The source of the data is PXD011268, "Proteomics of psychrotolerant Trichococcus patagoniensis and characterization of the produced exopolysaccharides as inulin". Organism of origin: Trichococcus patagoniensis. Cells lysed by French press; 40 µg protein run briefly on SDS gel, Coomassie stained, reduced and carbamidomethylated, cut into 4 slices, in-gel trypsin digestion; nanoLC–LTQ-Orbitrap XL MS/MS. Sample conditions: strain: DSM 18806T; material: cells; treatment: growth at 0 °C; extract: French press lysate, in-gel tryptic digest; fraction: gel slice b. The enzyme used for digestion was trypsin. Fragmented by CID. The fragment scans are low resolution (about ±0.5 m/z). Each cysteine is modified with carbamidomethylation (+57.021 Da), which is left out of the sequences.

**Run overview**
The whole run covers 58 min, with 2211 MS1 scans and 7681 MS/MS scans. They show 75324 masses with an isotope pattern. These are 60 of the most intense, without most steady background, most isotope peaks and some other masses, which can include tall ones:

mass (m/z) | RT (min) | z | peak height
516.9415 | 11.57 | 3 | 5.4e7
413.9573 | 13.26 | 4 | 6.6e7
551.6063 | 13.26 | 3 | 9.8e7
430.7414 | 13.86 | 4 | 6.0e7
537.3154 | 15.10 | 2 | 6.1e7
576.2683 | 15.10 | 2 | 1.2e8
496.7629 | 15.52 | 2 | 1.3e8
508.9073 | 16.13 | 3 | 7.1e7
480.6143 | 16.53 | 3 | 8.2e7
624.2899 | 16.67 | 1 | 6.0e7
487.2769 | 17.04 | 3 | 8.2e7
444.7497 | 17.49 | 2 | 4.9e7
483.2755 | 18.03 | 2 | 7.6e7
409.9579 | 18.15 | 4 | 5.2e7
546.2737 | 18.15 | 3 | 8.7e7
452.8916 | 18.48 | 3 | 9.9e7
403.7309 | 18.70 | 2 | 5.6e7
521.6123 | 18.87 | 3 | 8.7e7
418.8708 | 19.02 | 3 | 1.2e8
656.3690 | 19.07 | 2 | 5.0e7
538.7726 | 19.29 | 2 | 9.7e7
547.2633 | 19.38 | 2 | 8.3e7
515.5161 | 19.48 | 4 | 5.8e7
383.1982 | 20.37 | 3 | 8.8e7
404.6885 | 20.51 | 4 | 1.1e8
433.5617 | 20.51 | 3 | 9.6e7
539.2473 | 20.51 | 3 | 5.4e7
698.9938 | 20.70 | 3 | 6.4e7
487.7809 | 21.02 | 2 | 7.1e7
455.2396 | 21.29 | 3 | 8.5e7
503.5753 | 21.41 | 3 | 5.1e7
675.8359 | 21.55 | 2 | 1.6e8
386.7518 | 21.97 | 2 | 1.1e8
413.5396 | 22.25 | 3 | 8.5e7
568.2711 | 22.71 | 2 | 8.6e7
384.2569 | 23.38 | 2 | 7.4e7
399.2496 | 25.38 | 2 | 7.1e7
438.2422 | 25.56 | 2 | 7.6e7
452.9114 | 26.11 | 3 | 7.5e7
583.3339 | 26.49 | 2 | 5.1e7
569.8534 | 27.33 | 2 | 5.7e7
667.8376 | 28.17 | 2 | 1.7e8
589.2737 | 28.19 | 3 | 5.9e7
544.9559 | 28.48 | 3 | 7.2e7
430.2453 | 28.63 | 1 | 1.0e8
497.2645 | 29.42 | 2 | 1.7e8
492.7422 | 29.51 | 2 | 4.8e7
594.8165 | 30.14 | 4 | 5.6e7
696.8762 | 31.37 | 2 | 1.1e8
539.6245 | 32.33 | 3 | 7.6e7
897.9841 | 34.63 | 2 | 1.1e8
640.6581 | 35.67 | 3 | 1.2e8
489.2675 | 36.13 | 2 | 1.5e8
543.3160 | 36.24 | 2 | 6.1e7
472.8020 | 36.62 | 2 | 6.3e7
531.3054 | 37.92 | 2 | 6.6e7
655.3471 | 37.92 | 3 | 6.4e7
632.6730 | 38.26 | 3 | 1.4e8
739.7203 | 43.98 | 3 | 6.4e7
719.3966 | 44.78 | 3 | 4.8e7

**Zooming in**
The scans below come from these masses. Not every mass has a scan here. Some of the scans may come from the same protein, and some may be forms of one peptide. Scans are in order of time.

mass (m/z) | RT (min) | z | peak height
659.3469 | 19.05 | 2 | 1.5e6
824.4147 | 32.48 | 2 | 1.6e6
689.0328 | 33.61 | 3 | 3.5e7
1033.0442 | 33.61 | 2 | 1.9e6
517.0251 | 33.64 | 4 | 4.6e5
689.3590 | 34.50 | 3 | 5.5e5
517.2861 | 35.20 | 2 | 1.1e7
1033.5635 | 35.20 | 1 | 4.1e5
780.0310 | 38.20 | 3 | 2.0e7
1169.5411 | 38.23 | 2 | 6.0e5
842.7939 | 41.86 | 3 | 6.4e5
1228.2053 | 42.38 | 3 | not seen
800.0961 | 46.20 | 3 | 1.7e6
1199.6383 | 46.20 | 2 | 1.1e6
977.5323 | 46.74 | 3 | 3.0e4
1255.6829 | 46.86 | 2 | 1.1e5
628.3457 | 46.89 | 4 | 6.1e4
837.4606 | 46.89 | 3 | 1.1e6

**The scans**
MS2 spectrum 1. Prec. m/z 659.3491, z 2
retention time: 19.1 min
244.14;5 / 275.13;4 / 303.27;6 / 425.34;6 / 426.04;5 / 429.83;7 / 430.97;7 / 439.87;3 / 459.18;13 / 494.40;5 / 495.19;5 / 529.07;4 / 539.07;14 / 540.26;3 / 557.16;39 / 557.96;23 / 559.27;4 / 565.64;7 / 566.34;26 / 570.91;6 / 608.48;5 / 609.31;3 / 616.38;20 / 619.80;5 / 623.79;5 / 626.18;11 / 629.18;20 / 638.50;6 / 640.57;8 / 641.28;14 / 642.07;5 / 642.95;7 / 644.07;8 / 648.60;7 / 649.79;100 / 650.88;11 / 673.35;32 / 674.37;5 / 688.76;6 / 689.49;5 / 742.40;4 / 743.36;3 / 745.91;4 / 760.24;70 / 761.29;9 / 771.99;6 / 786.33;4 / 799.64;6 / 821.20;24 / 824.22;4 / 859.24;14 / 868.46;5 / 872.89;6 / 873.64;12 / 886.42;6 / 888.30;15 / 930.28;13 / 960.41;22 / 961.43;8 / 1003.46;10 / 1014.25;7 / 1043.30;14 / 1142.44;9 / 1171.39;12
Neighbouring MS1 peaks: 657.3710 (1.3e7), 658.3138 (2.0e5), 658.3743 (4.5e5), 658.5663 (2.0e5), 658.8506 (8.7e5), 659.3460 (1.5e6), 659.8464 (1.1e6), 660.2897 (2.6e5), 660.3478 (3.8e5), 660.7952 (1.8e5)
Best candidate: ADQDKMGIALQK
Posterior probability: 99%
Peak labels: y(2) at 275.13, y(4) at 459.18, y(10)-H2O 2+ at 557.16, y(10) 2+ at 566.34, y(11) 2+ at 623.79, y(6) at 629.18, y(7) at 760.24, y(7) isotope at 761.29, b(8) at 859.24, y(8) at 888.30, b(9) at 930.28, y(9) at 1003.46, b(10) at 1043.30, b(11) at 1171.39

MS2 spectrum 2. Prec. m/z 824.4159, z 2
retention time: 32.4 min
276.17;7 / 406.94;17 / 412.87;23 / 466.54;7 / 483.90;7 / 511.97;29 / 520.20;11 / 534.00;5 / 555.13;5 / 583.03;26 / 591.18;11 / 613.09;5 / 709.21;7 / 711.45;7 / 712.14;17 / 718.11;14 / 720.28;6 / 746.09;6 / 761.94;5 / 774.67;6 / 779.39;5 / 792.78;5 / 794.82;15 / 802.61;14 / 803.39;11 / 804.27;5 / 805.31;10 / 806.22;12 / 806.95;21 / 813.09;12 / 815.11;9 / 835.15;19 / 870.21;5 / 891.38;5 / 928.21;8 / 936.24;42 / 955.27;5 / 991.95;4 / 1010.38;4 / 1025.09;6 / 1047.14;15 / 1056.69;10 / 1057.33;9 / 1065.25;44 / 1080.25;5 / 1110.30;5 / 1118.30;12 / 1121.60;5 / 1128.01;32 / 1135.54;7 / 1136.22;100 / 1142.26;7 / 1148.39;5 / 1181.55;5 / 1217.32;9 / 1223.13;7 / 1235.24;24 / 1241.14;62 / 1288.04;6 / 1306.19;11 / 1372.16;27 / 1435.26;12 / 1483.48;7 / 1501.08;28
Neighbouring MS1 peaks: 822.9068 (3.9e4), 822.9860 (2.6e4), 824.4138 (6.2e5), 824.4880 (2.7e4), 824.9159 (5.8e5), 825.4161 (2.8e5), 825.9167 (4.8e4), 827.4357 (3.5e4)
Best candidate: LVEAVAETDEALMEK
Posterior probability: 99%
Peak labels: y(3) at 406.94, b(4) at 412.87, a(5) at 483.90, b(5) at 511.97, y(4) at 520.20, a(6) at 555.13, b(6) at 583.03, y(5) at 591.18, b(7) at 712.14, y(13) 2+ at 718.11, y(6) at 720.28, b(8) at 813.09, prec-H2O 2+ at 815.11, y(7) at 835.15, b(9) at 928.21, y(8) at 936.24, y(9)-H2O at 1047.14, b(10) at 1057.33, y(9) at 1065.25, b(11)-H2O at 1110.30, y(10)-H2O at 1118.30, y(10) at 1136.22, y(11)-H2O at 1217.32, y(11) at 1235.24, b(12) at 1241.14, y(12) at 1306.19, y(13) at 1435.26, b(14)-H2O at 1483.48

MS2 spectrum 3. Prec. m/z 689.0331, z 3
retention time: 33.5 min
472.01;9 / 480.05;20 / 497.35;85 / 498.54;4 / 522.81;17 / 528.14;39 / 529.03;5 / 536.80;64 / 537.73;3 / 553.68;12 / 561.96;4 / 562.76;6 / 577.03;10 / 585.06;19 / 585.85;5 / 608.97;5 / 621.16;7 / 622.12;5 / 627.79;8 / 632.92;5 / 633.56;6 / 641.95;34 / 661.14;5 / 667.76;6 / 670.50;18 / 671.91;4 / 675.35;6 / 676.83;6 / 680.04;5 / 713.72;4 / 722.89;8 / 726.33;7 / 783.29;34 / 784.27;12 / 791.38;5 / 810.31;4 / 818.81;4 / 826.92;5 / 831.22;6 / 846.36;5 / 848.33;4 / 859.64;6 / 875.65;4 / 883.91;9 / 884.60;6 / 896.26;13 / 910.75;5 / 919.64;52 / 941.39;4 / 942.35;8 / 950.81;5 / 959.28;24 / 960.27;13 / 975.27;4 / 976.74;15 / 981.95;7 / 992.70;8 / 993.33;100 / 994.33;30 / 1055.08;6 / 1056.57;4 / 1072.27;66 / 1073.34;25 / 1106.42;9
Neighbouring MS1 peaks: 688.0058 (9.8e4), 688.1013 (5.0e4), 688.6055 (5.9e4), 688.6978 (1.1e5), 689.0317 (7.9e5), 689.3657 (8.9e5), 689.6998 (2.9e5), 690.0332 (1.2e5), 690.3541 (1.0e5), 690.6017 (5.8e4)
Best candidate: LNANAHPIQLPIGSEDTFK
Posterior probability: 99%
Peak labels: b(9) 2+ at 480.05, y(9) 2+ at 497.35, b(10) 2+ at 536.80, y(10) 2+ at 553.68, b(11) 2+ at 585.06, b(12) 2+ at 641.95, b(13) 2+ at 670.50, y(13) 2+ at 722.89, y(6) at 726.33, y(7) at 783.29, y(7) isotope at 784.27, y(14) 2+ at 791.38, b(8) at 831.22, y(16) 2+ at 883.91, y(8) at 896.26, y(17) 2+ at 919.64, b(9) at 959.28, b(9) isotope at 960.27, y(18) 2+ at 976.74, y(9) at 993.33, y(9) isotope at 994.33, b(10) at 1072.27, b(10) isotope at 1073.34, y(10) at 1106.42

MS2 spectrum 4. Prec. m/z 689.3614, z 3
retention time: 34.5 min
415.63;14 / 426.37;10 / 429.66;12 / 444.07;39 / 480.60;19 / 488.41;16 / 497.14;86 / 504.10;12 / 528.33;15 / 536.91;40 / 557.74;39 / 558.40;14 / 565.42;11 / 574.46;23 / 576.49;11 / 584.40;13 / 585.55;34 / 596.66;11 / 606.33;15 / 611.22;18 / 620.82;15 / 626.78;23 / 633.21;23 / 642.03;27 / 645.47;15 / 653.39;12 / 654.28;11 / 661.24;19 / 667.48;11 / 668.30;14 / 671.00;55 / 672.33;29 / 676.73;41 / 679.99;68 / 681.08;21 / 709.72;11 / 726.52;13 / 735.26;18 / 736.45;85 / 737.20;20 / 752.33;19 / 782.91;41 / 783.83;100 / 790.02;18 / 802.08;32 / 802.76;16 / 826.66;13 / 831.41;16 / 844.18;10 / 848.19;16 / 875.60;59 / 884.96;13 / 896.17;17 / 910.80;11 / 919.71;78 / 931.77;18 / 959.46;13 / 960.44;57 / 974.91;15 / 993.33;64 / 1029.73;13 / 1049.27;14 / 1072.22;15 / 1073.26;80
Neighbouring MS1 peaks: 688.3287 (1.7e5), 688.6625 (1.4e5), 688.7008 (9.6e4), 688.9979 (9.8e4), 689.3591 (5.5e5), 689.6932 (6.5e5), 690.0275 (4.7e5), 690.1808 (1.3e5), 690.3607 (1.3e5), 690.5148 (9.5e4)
Best candidate: LNANAHPIQ(deam)LPIGSEDTFK
Posterior probability: 35%
Also possible: LNANAHPIQLPIGSEDTFK isolated at M+1 (20%); LN(deam)ANAHPIQLPIGSEDTFK (15%); LNAN(deam)AHPIQLPIGSEDTFK (10%)
Peak labels under the best match: b(9) 2+ at 480.60, y(9) 2+ at 497.14, b(10)-H2O 2+ or y(14) 3+ at 528.33, b(11) 2+ at 585.55, b(13) 2+ at 671.00, b(8) at 831.41, y(8) at 896.17, y(17) 2+ at 919.71, b(9) or b(18) 2+ at 960.44, y(9) at 993.33, b(10) at 1073.26

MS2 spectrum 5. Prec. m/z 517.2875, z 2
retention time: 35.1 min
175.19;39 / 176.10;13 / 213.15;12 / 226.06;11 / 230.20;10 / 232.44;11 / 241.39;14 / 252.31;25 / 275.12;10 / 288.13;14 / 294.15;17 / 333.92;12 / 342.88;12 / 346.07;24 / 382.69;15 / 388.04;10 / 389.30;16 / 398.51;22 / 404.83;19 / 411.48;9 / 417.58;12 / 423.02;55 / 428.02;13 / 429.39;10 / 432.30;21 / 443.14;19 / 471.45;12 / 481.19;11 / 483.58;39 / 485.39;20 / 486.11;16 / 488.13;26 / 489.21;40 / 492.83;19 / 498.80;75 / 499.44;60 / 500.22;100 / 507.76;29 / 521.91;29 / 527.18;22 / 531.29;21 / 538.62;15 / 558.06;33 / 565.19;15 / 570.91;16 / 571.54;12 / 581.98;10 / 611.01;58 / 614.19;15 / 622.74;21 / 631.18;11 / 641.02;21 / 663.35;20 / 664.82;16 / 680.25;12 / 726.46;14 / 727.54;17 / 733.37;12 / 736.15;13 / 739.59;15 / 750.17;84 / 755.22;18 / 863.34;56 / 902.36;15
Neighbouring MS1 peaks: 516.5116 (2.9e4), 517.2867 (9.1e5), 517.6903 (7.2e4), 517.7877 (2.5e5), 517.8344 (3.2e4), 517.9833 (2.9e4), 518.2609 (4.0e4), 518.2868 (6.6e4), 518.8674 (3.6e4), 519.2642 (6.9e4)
Best candidate: GIIDLVEM(ox)K
Posterior probability: 95%
Peak labels: y(2) at 294.15, y(3) at 423.02, y(7) 2+ at 432.30, y(8) 2+ at 489.21, y(4) at 521.91, b(6) at 611.01, y(6) at 750.17, y(7) at 863.34

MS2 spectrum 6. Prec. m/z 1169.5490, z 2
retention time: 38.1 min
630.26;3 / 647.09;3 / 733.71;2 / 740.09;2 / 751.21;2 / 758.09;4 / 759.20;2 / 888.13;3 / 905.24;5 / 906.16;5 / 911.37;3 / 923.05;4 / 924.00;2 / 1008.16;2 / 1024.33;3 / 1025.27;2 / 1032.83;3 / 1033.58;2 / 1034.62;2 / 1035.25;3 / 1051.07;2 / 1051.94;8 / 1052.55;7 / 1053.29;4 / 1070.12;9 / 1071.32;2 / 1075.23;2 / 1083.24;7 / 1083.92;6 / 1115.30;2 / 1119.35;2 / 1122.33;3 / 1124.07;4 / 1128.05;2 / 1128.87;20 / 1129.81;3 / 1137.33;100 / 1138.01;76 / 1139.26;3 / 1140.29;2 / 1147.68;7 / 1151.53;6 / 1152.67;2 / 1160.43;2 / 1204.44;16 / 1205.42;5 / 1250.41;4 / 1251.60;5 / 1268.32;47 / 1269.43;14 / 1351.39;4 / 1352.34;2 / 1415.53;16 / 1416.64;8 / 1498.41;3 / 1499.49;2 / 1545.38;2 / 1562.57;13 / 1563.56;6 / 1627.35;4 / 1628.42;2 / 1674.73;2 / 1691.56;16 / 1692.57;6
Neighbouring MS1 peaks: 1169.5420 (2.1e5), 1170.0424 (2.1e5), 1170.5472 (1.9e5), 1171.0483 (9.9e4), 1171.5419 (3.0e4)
Best candidate: TATCNVEFFPM(ox)LCGSAFKNK
Posterior probability: 99%
Peak labels: b(6) at 647.09, y(7) at 751.21, b(7)-H2O at 758.09, b(8)-H2O at 905.24, y(8) at 911.37, b(8) at 923.05, b(8) isotope at 924.00, y(9) at 1024.33, y(9) isotope at 1025.27, y(17) 2+ at 1032.83, b(9)-NH3 at 1053.29, b(9) at 1070.12, b(9) isotope at 1071.32, prec-H2O 2+ at 1160.43, y(11)-H2O at 1250.41, y(11) at 1268.32, y(11) isotope at 1269.43, y(12) at 1415.53, y(12) isotope at 1416.64, y(13) at 1562.57, y(13) isotope at 1563.56, y(14) at 1691.56, y(14) isotope at 1692.57

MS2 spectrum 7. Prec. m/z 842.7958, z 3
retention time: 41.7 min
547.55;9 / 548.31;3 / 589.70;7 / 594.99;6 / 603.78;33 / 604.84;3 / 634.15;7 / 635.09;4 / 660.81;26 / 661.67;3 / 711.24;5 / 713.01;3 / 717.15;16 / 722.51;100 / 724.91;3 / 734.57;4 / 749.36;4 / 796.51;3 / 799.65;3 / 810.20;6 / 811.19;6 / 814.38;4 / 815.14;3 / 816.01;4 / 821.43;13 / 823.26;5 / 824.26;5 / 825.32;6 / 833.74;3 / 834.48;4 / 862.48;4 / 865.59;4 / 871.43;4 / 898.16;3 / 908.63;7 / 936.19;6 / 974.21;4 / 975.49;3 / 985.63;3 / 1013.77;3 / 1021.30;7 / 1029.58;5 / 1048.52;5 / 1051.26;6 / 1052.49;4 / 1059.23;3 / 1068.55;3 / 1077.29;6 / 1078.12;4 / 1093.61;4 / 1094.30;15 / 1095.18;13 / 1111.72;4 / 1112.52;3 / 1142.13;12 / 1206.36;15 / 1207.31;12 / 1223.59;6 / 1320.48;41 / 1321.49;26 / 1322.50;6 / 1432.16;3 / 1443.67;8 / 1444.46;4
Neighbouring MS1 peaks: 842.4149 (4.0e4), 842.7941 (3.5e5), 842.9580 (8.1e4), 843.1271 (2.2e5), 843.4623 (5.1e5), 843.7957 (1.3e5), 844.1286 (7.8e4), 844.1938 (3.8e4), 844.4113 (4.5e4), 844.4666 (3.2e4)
Best candidate: KQVILESM(ox)NFPEPVIEVAIEPK
Posterior probability: 99%
Peak labels: y(10) 2+ at 547.55, b(10) 2+ at 603.78, y(12) 2+ at 660.81, b(6) at 711.24, b(12) 2+ at 717.15, b(15) 2+ at 871.43, b(9) at 1059.23, y(10) at 1094.30, b(20) 2+ at 1142.13, b(10) at 1206.36, b(10) isotope at 1207.31, y(11) at 1223.59, y(12) at 1320.48, y(12) isotope at 1321.49

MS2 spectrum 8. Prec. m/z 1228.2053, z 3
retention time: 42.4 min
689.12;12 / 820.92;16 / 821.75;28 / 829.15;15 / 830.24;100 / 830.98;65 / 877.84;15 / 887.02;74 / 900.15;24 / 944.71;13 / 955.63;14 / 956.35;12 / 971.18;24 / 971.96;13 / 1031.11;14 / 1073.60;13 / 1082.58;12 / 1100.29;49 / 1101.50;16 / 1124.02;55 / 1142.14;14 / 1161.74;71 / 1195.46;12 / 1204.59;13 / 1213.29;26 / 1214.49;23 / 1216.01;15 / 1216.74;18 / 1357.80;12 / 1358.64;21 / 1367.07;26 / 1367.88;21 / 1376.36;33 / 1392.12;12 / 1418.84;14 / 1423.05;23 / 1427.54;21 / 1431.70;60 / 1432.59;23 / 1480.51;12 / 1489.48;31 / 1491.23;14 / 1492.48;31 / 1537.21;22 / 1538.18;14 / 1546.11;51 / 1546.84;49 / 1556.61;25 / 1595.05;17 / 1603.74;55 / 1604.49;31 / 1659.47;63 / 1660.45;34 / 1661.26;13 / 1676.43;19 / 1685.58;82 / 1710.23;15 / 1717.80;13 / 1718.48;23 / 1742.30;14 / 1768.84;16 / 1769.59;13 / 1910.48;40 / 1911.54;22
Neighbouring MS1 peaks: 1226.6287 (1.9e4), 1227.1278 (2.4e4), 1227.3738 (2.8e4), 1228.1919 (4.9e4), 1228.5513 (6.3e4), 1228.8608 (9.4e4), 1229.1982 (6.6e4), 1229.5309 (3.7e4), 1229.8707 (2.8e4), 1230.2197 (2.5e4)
Best candidate: AEIYDNDEGTEYHEEDIPADYLEAAEEWHTK
Posterior probability: 99%
Peak labels: b(6)-NH3 or y(11) 2+ at 689.12, y(6) at 829.15, y(14) 2+ at 830.24, y(15)-H2O 2+ at 877.84, y(15) 2+ at 887.02, y(7) at 900.15, y(16) 2+ at 944.71, b(16) 2+ at 955.63, y(8) at 971.18, y(26) 3+ at 1031.11, y(18) 2+ at 1073.60, y(9) at 1100.29, y(19) 2+ at 1142.14, y(30) 3+ at 1204.59, y(10) at 1213.29, y(10) isotope at 1214.49, y(23) 2+ at 1367.07, y(11) at 1376.36, b(24) 2+ at 1392.12, b(25)-NH3 2+ or b(25)-H2O 2+ at 1418.84, b(25) 2+ at 1427.54, y(24) 2+ at 1431.70, y(25) 2+ at 1489.48, b(26) 2+ at 1492.48, y(26) 2+ at 1546.11, b(27) 2+ at 1556.61, y(27) 2+ at 1603.74, y(14) at 1659.47, y(14) isotope at 1660.45, y(28) 2+ at 1685.58, b(29) 2+ at 1718.48, b(30) 2+ at 1768.84, b(16) at 1910.48, b(16) isotope at 1911.54

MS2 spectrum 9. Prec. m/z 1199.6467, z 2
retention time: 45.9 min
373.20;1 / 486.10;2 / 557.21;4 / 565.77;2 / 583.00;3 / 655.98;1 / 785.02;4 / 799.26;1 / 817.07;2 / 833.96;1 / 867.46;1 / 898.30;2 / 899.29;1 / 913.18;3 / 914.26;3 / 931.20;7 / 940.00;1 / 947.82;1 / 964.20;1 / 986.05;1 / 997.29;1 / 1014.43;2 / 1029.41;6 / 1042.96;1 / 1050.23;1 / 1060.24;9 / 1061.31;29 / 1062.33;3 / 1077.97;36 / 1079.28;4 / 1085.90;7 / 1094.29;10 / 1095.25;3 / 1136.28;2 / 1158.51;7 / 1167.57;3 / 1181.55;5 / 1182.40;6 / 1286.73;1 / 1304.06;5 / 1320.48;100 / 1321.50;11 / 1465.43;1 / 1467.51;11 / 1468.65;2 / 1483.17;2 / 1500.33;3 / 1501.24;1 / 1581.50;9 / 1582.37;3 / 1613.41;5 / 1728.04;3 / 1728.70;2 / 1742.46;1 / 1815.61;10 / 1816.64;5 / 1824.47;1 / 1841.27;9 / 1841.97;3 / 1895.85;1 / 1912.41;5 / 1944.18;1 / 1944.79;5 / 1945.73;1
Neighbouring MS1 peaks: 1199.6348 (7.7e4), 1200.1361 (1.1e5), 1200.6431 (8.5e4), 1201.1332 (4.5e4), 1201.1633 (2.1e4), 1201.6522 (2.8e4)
Compared with scan 7, this peptide measures about 128.09 Da lighter. Shared peaks include scan 7's y(10) and y(12). Shifted by that mass: that scan's b(6) to 583.00 (b(5) here), b(9) to 931.20 (b(8) here).
Best candidate: QVILESM(ox)NFPEPVIEVAIEPK
Posterior probability: 99%
Peak labels: y(5) at 557.21, b(5) at 583.00, y(7) at 785.02, y(8) at 898.30, y(8) isotope at 899.29, b(8)-H2O at 913.18, b(8)-NH3 at 914.26, b(8) at 931.20, y(9) at 997.29, y(18) 2+ at 1029.41, b(9)-H2O at 1060.24, b(9)-NH3 at 1061.31, b(9)-NH3 isotope at 1062.33, y(19) 2+ at 1085.90, y(10) at 1094.29, y(10) isotope at 1095.25, y(12) at 1320.48, y(12) isotope at 1321.50, y(13) at 1467.51, y(13) isotope at 1468.65, b(13) at 1500.33, b(13) isotope at 1501.24, y(14) at 1581.50, y(14) isotope at 1582.37, b(14) at 1613.41, y(15) at 1728.70, y(16) at 1815.61, y(16) isotope at 1816.64, y(17) at 1944.79, y(17) isotope at 1945.73

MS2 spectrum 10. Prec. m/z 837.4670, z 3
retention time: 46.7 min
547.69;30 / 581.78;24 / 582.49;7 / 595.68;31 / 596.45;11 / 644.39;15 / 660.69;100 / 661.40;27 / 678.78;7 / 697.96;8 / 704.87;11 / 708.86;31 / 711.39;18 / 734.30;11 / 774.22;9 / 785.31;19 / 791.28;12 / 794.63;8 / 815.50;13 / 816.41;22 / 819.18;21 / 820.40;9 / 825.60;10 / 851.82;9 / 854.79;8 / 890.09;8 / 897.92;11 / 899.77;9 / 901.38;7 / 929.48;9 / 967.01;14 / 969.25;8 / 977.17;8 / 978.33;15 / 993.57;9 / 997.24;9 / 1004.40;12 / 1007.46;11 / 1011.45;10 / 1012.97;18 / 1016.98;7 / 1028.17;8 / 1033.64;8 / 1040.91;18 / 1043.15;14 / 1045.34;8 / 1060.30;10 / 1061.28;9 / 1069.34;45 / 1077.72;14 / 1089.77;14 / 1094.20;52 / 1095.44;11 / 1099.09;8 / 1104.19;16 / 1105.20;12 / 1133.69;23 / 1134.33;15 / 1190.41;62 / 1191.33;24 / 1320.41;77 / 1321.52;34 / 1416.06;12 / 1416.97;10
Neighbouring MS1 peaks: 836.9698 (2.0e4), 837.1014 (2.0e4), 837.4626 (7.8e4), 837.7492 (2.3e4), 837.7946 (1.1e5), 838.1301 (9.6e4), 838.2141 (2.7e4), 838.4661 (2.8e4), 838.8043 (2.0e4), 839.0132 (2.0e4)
Compared with scan 7, this peptide measures about 15.99 Da lighter. Shared peaks include that scan's b(6), y(10), y(10) 2+, y(12) and y(12) 2+. Moved by the same mass, divided by the ion's charge: that scan's b(10) to 1190.41, b(10) 2+ to 595.68, b(12) 2+ to 708.86, b(20) 2+ to 1134.33.
Best candidate: KQVILESMNFPEPVIEVAIEPK
Posterior probability: 99%
Peak labels: y(10) 2+ at 547.69, b(5) at 582.49, b(10) 2+ at 595.68, b(11) 2+ at 644.39, y(12) 2+ at 660.69, b(12) 2+ at 708.86, b(6) at 711.39, y(13) 2+ at 734.30, y(7) at 785.31, y(14) 2+ at 791.28, a(8) at 901.38, b(8) at 929.48, y(9) at 997.24, b(19) 2+ at 1069.34, y(10) at 1094.20, b(20) 2+ at 1134.33, b(10) at 1190.41, b(10) isotope at 1191.33, y(12) at 1320.41, y(12) isotope at 1321.52

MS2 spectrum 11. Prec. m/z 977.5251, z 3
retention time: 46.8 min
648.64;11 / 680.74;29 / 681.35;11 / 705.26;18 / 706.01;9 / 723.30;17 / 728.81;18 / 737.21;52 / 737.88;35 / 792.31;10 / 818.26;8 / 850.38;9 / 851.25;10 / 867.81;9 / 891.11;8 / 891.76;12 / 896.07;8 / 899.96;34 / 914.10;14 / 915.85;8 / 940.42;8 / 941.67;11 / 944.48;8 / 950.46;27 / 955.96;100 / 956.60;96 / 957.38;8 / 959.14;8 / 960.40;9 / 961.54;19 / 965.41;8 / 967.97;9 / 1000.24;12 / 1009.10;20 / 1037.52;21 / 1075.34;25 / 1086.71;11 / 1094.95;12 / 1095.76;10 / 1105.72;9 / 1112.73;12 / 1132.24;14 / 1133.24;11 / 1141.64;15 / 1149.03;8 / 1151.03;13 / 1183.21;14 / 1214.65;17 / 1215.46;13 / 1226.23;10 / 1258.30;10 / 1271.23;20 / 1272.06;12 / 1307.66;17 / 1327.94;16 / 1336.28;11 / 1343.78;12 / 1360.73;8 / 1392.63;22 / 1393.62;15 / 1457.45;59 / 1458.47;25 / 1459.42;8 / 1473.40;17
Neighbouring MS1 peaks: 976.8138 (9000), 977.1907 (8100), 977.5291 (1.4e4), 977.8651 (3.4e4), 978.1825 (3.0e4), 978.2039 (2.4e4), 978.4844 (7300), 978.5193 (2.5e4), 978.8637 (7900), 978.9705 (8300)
Best candidate: ILQM(ox)HANHRNEIPEVFAGDIAAAVGLK
Posterior probability: 99%
Peak labels: y(14) 2+ or b(11) 2+ at 680.74, b(12) 2+ at 737.21, y(17) 2+ or b(14) 2+ at 850.38, b(15) 2+ at 899.96, y(10) at 914.10, b(17) 2+ at 1009.10, b(18) 2+ at 1037.52, b(19) 2+ at 1094.95, y(12) at 1132.24, y(12) isotope at 1133.24, b(24) 2+ at 1307.66, b(25) 2+ at 1336.28, b(26) 2+ at 1392.63, y(15) at 1457.45, y(15) isotope at 1458.47, b(12) at 1473.40

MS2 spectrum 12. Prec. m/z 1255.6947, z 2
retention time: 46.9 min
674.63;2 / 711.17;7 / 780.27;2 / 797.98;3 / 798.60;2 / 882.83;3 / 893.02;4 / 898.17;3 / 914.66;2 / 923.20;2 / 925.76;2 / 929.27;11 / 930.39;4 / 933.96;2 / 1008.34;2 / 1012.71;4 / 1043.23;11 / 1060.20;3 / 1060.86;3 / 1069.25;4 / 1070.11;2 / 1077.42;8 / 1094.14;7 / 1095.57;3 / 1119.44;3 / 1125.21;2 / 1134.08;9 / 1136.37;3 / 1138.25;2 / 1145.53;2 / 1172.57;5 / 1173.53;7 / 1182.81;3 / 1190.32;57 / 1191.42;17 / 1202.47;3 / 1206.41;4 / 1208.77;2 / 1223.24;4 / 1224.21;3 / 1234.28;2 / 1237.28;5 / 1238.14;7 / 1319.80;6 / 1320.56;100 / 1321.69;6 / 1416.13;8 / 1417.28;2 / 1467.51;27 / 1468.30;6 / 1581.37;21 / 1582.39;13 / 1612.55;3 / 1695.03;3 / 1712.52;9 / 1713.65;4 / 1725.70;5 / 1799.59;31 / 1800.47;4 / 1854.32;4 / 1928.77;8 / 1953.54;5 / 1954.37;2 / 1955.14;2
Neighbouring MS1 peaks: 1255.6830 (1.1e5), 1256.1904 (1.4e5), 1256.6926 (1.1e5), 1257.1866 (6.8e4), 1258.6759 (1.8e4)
The same neutral mass as scan 10, at another charge and at about the same time. The peaks in common include scan 10's b(6), b(8), b(10), b(20) 2+ and y(12).
Best candidate: KQVILESMNFPEPVIEVAIEPK
Posterior probability: 99%
Peak labels: b(6) at 711.17, b(7)-H2O at 780.27, y(8) at 898.17, b(8) at 929.27, b(8) isotope at 930.39, b(9) at 1043.23, y(10)-NH3 at 1077.42, b(20) 2+ at 1134.08, b(10) at 1190.32, b(10) isotope at 1191.42, y(11)-NH3 at 1206.41, y(12) at 1320.56, y(12) isotope at 1321.69, y(13) at 1467.51, y(14) at 1581.37, y(14) isotope at 1582.39, b(14) at 1612.55, y(15) at 1712.52, y(15) isotope at 1713.65, b(15) at 1725.70, y(16) at 1799.59, y(16) isotope at 1800.47, y(17) at 1928.77

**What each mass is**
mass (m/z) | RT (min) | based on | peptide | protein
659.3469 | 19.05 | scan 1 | ADQDKMGIALQK | fusA
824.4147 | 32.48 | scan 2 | LVEAVAETDEALMEK | fusA
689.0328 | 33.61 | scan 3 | LNANAHPIQLPIGSEDTFK | fusA
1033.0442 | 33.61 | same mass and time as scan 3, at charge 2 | LNANAHPIQLPIGSEDTFK | fusA
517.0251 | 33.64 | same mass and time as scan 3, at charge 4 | LNANAHPIQLPIGSEDTFK | fusA
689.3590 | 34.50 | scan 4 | LNANAHPIQ(deam)LPIGSEDTFK (modification uncertain) | fusA
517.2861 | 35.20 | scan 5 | GIIDLVEM(ox)K | fusA
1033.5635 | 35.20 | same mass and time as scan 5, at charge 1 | GIIDLVEM(ox)K | fusA
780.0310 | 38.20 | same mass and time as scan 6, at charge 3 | TATCNVEFFPM(ox)LCGSAFKNK | fusA
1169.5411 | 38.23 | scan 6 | TATCNVEFFPM(ox)LCGSAFKNK | fusA
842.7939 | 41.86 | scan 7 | KQVILESM(ox)NFPEPVIEVAIEPK | fusA
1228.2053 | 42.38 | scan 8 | AEIYDNDEGTEYHEEDIPADYLEAAEEWHTK | fusA
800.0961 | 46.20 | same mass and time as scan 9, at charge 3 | QVILESM(ox)NFPEPVIEVAIEPK | fusA
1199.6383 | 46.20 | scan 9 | QVILESM(ox)NFPEPVIEVAIEPK | fusA
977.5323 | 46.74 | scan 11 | ILQM(ox)HANHRNEIPEVFAGDIAAAVGLK | fusA
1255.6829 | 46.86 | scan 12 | KQVILESMNFPEPVIEVAIEPK | fusA
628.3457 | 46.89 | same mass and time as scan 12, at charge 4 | KQVILESMNFPEPVIEVAIEPK | fusA
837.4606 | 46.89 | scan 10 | KQVILESMNFPEPVIEVAIEPK | fusA

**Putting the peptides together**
- Scans 1, 2, 3, 4, 5, 6, 7, 8, 9, 10, 11 and 12: 9 peptides of Elongation factor G (fusA, A0A2T5IP98). These scans cover residues 156-229, 247-266, 355-381, 394-415 and 418-429 of its 696 residues.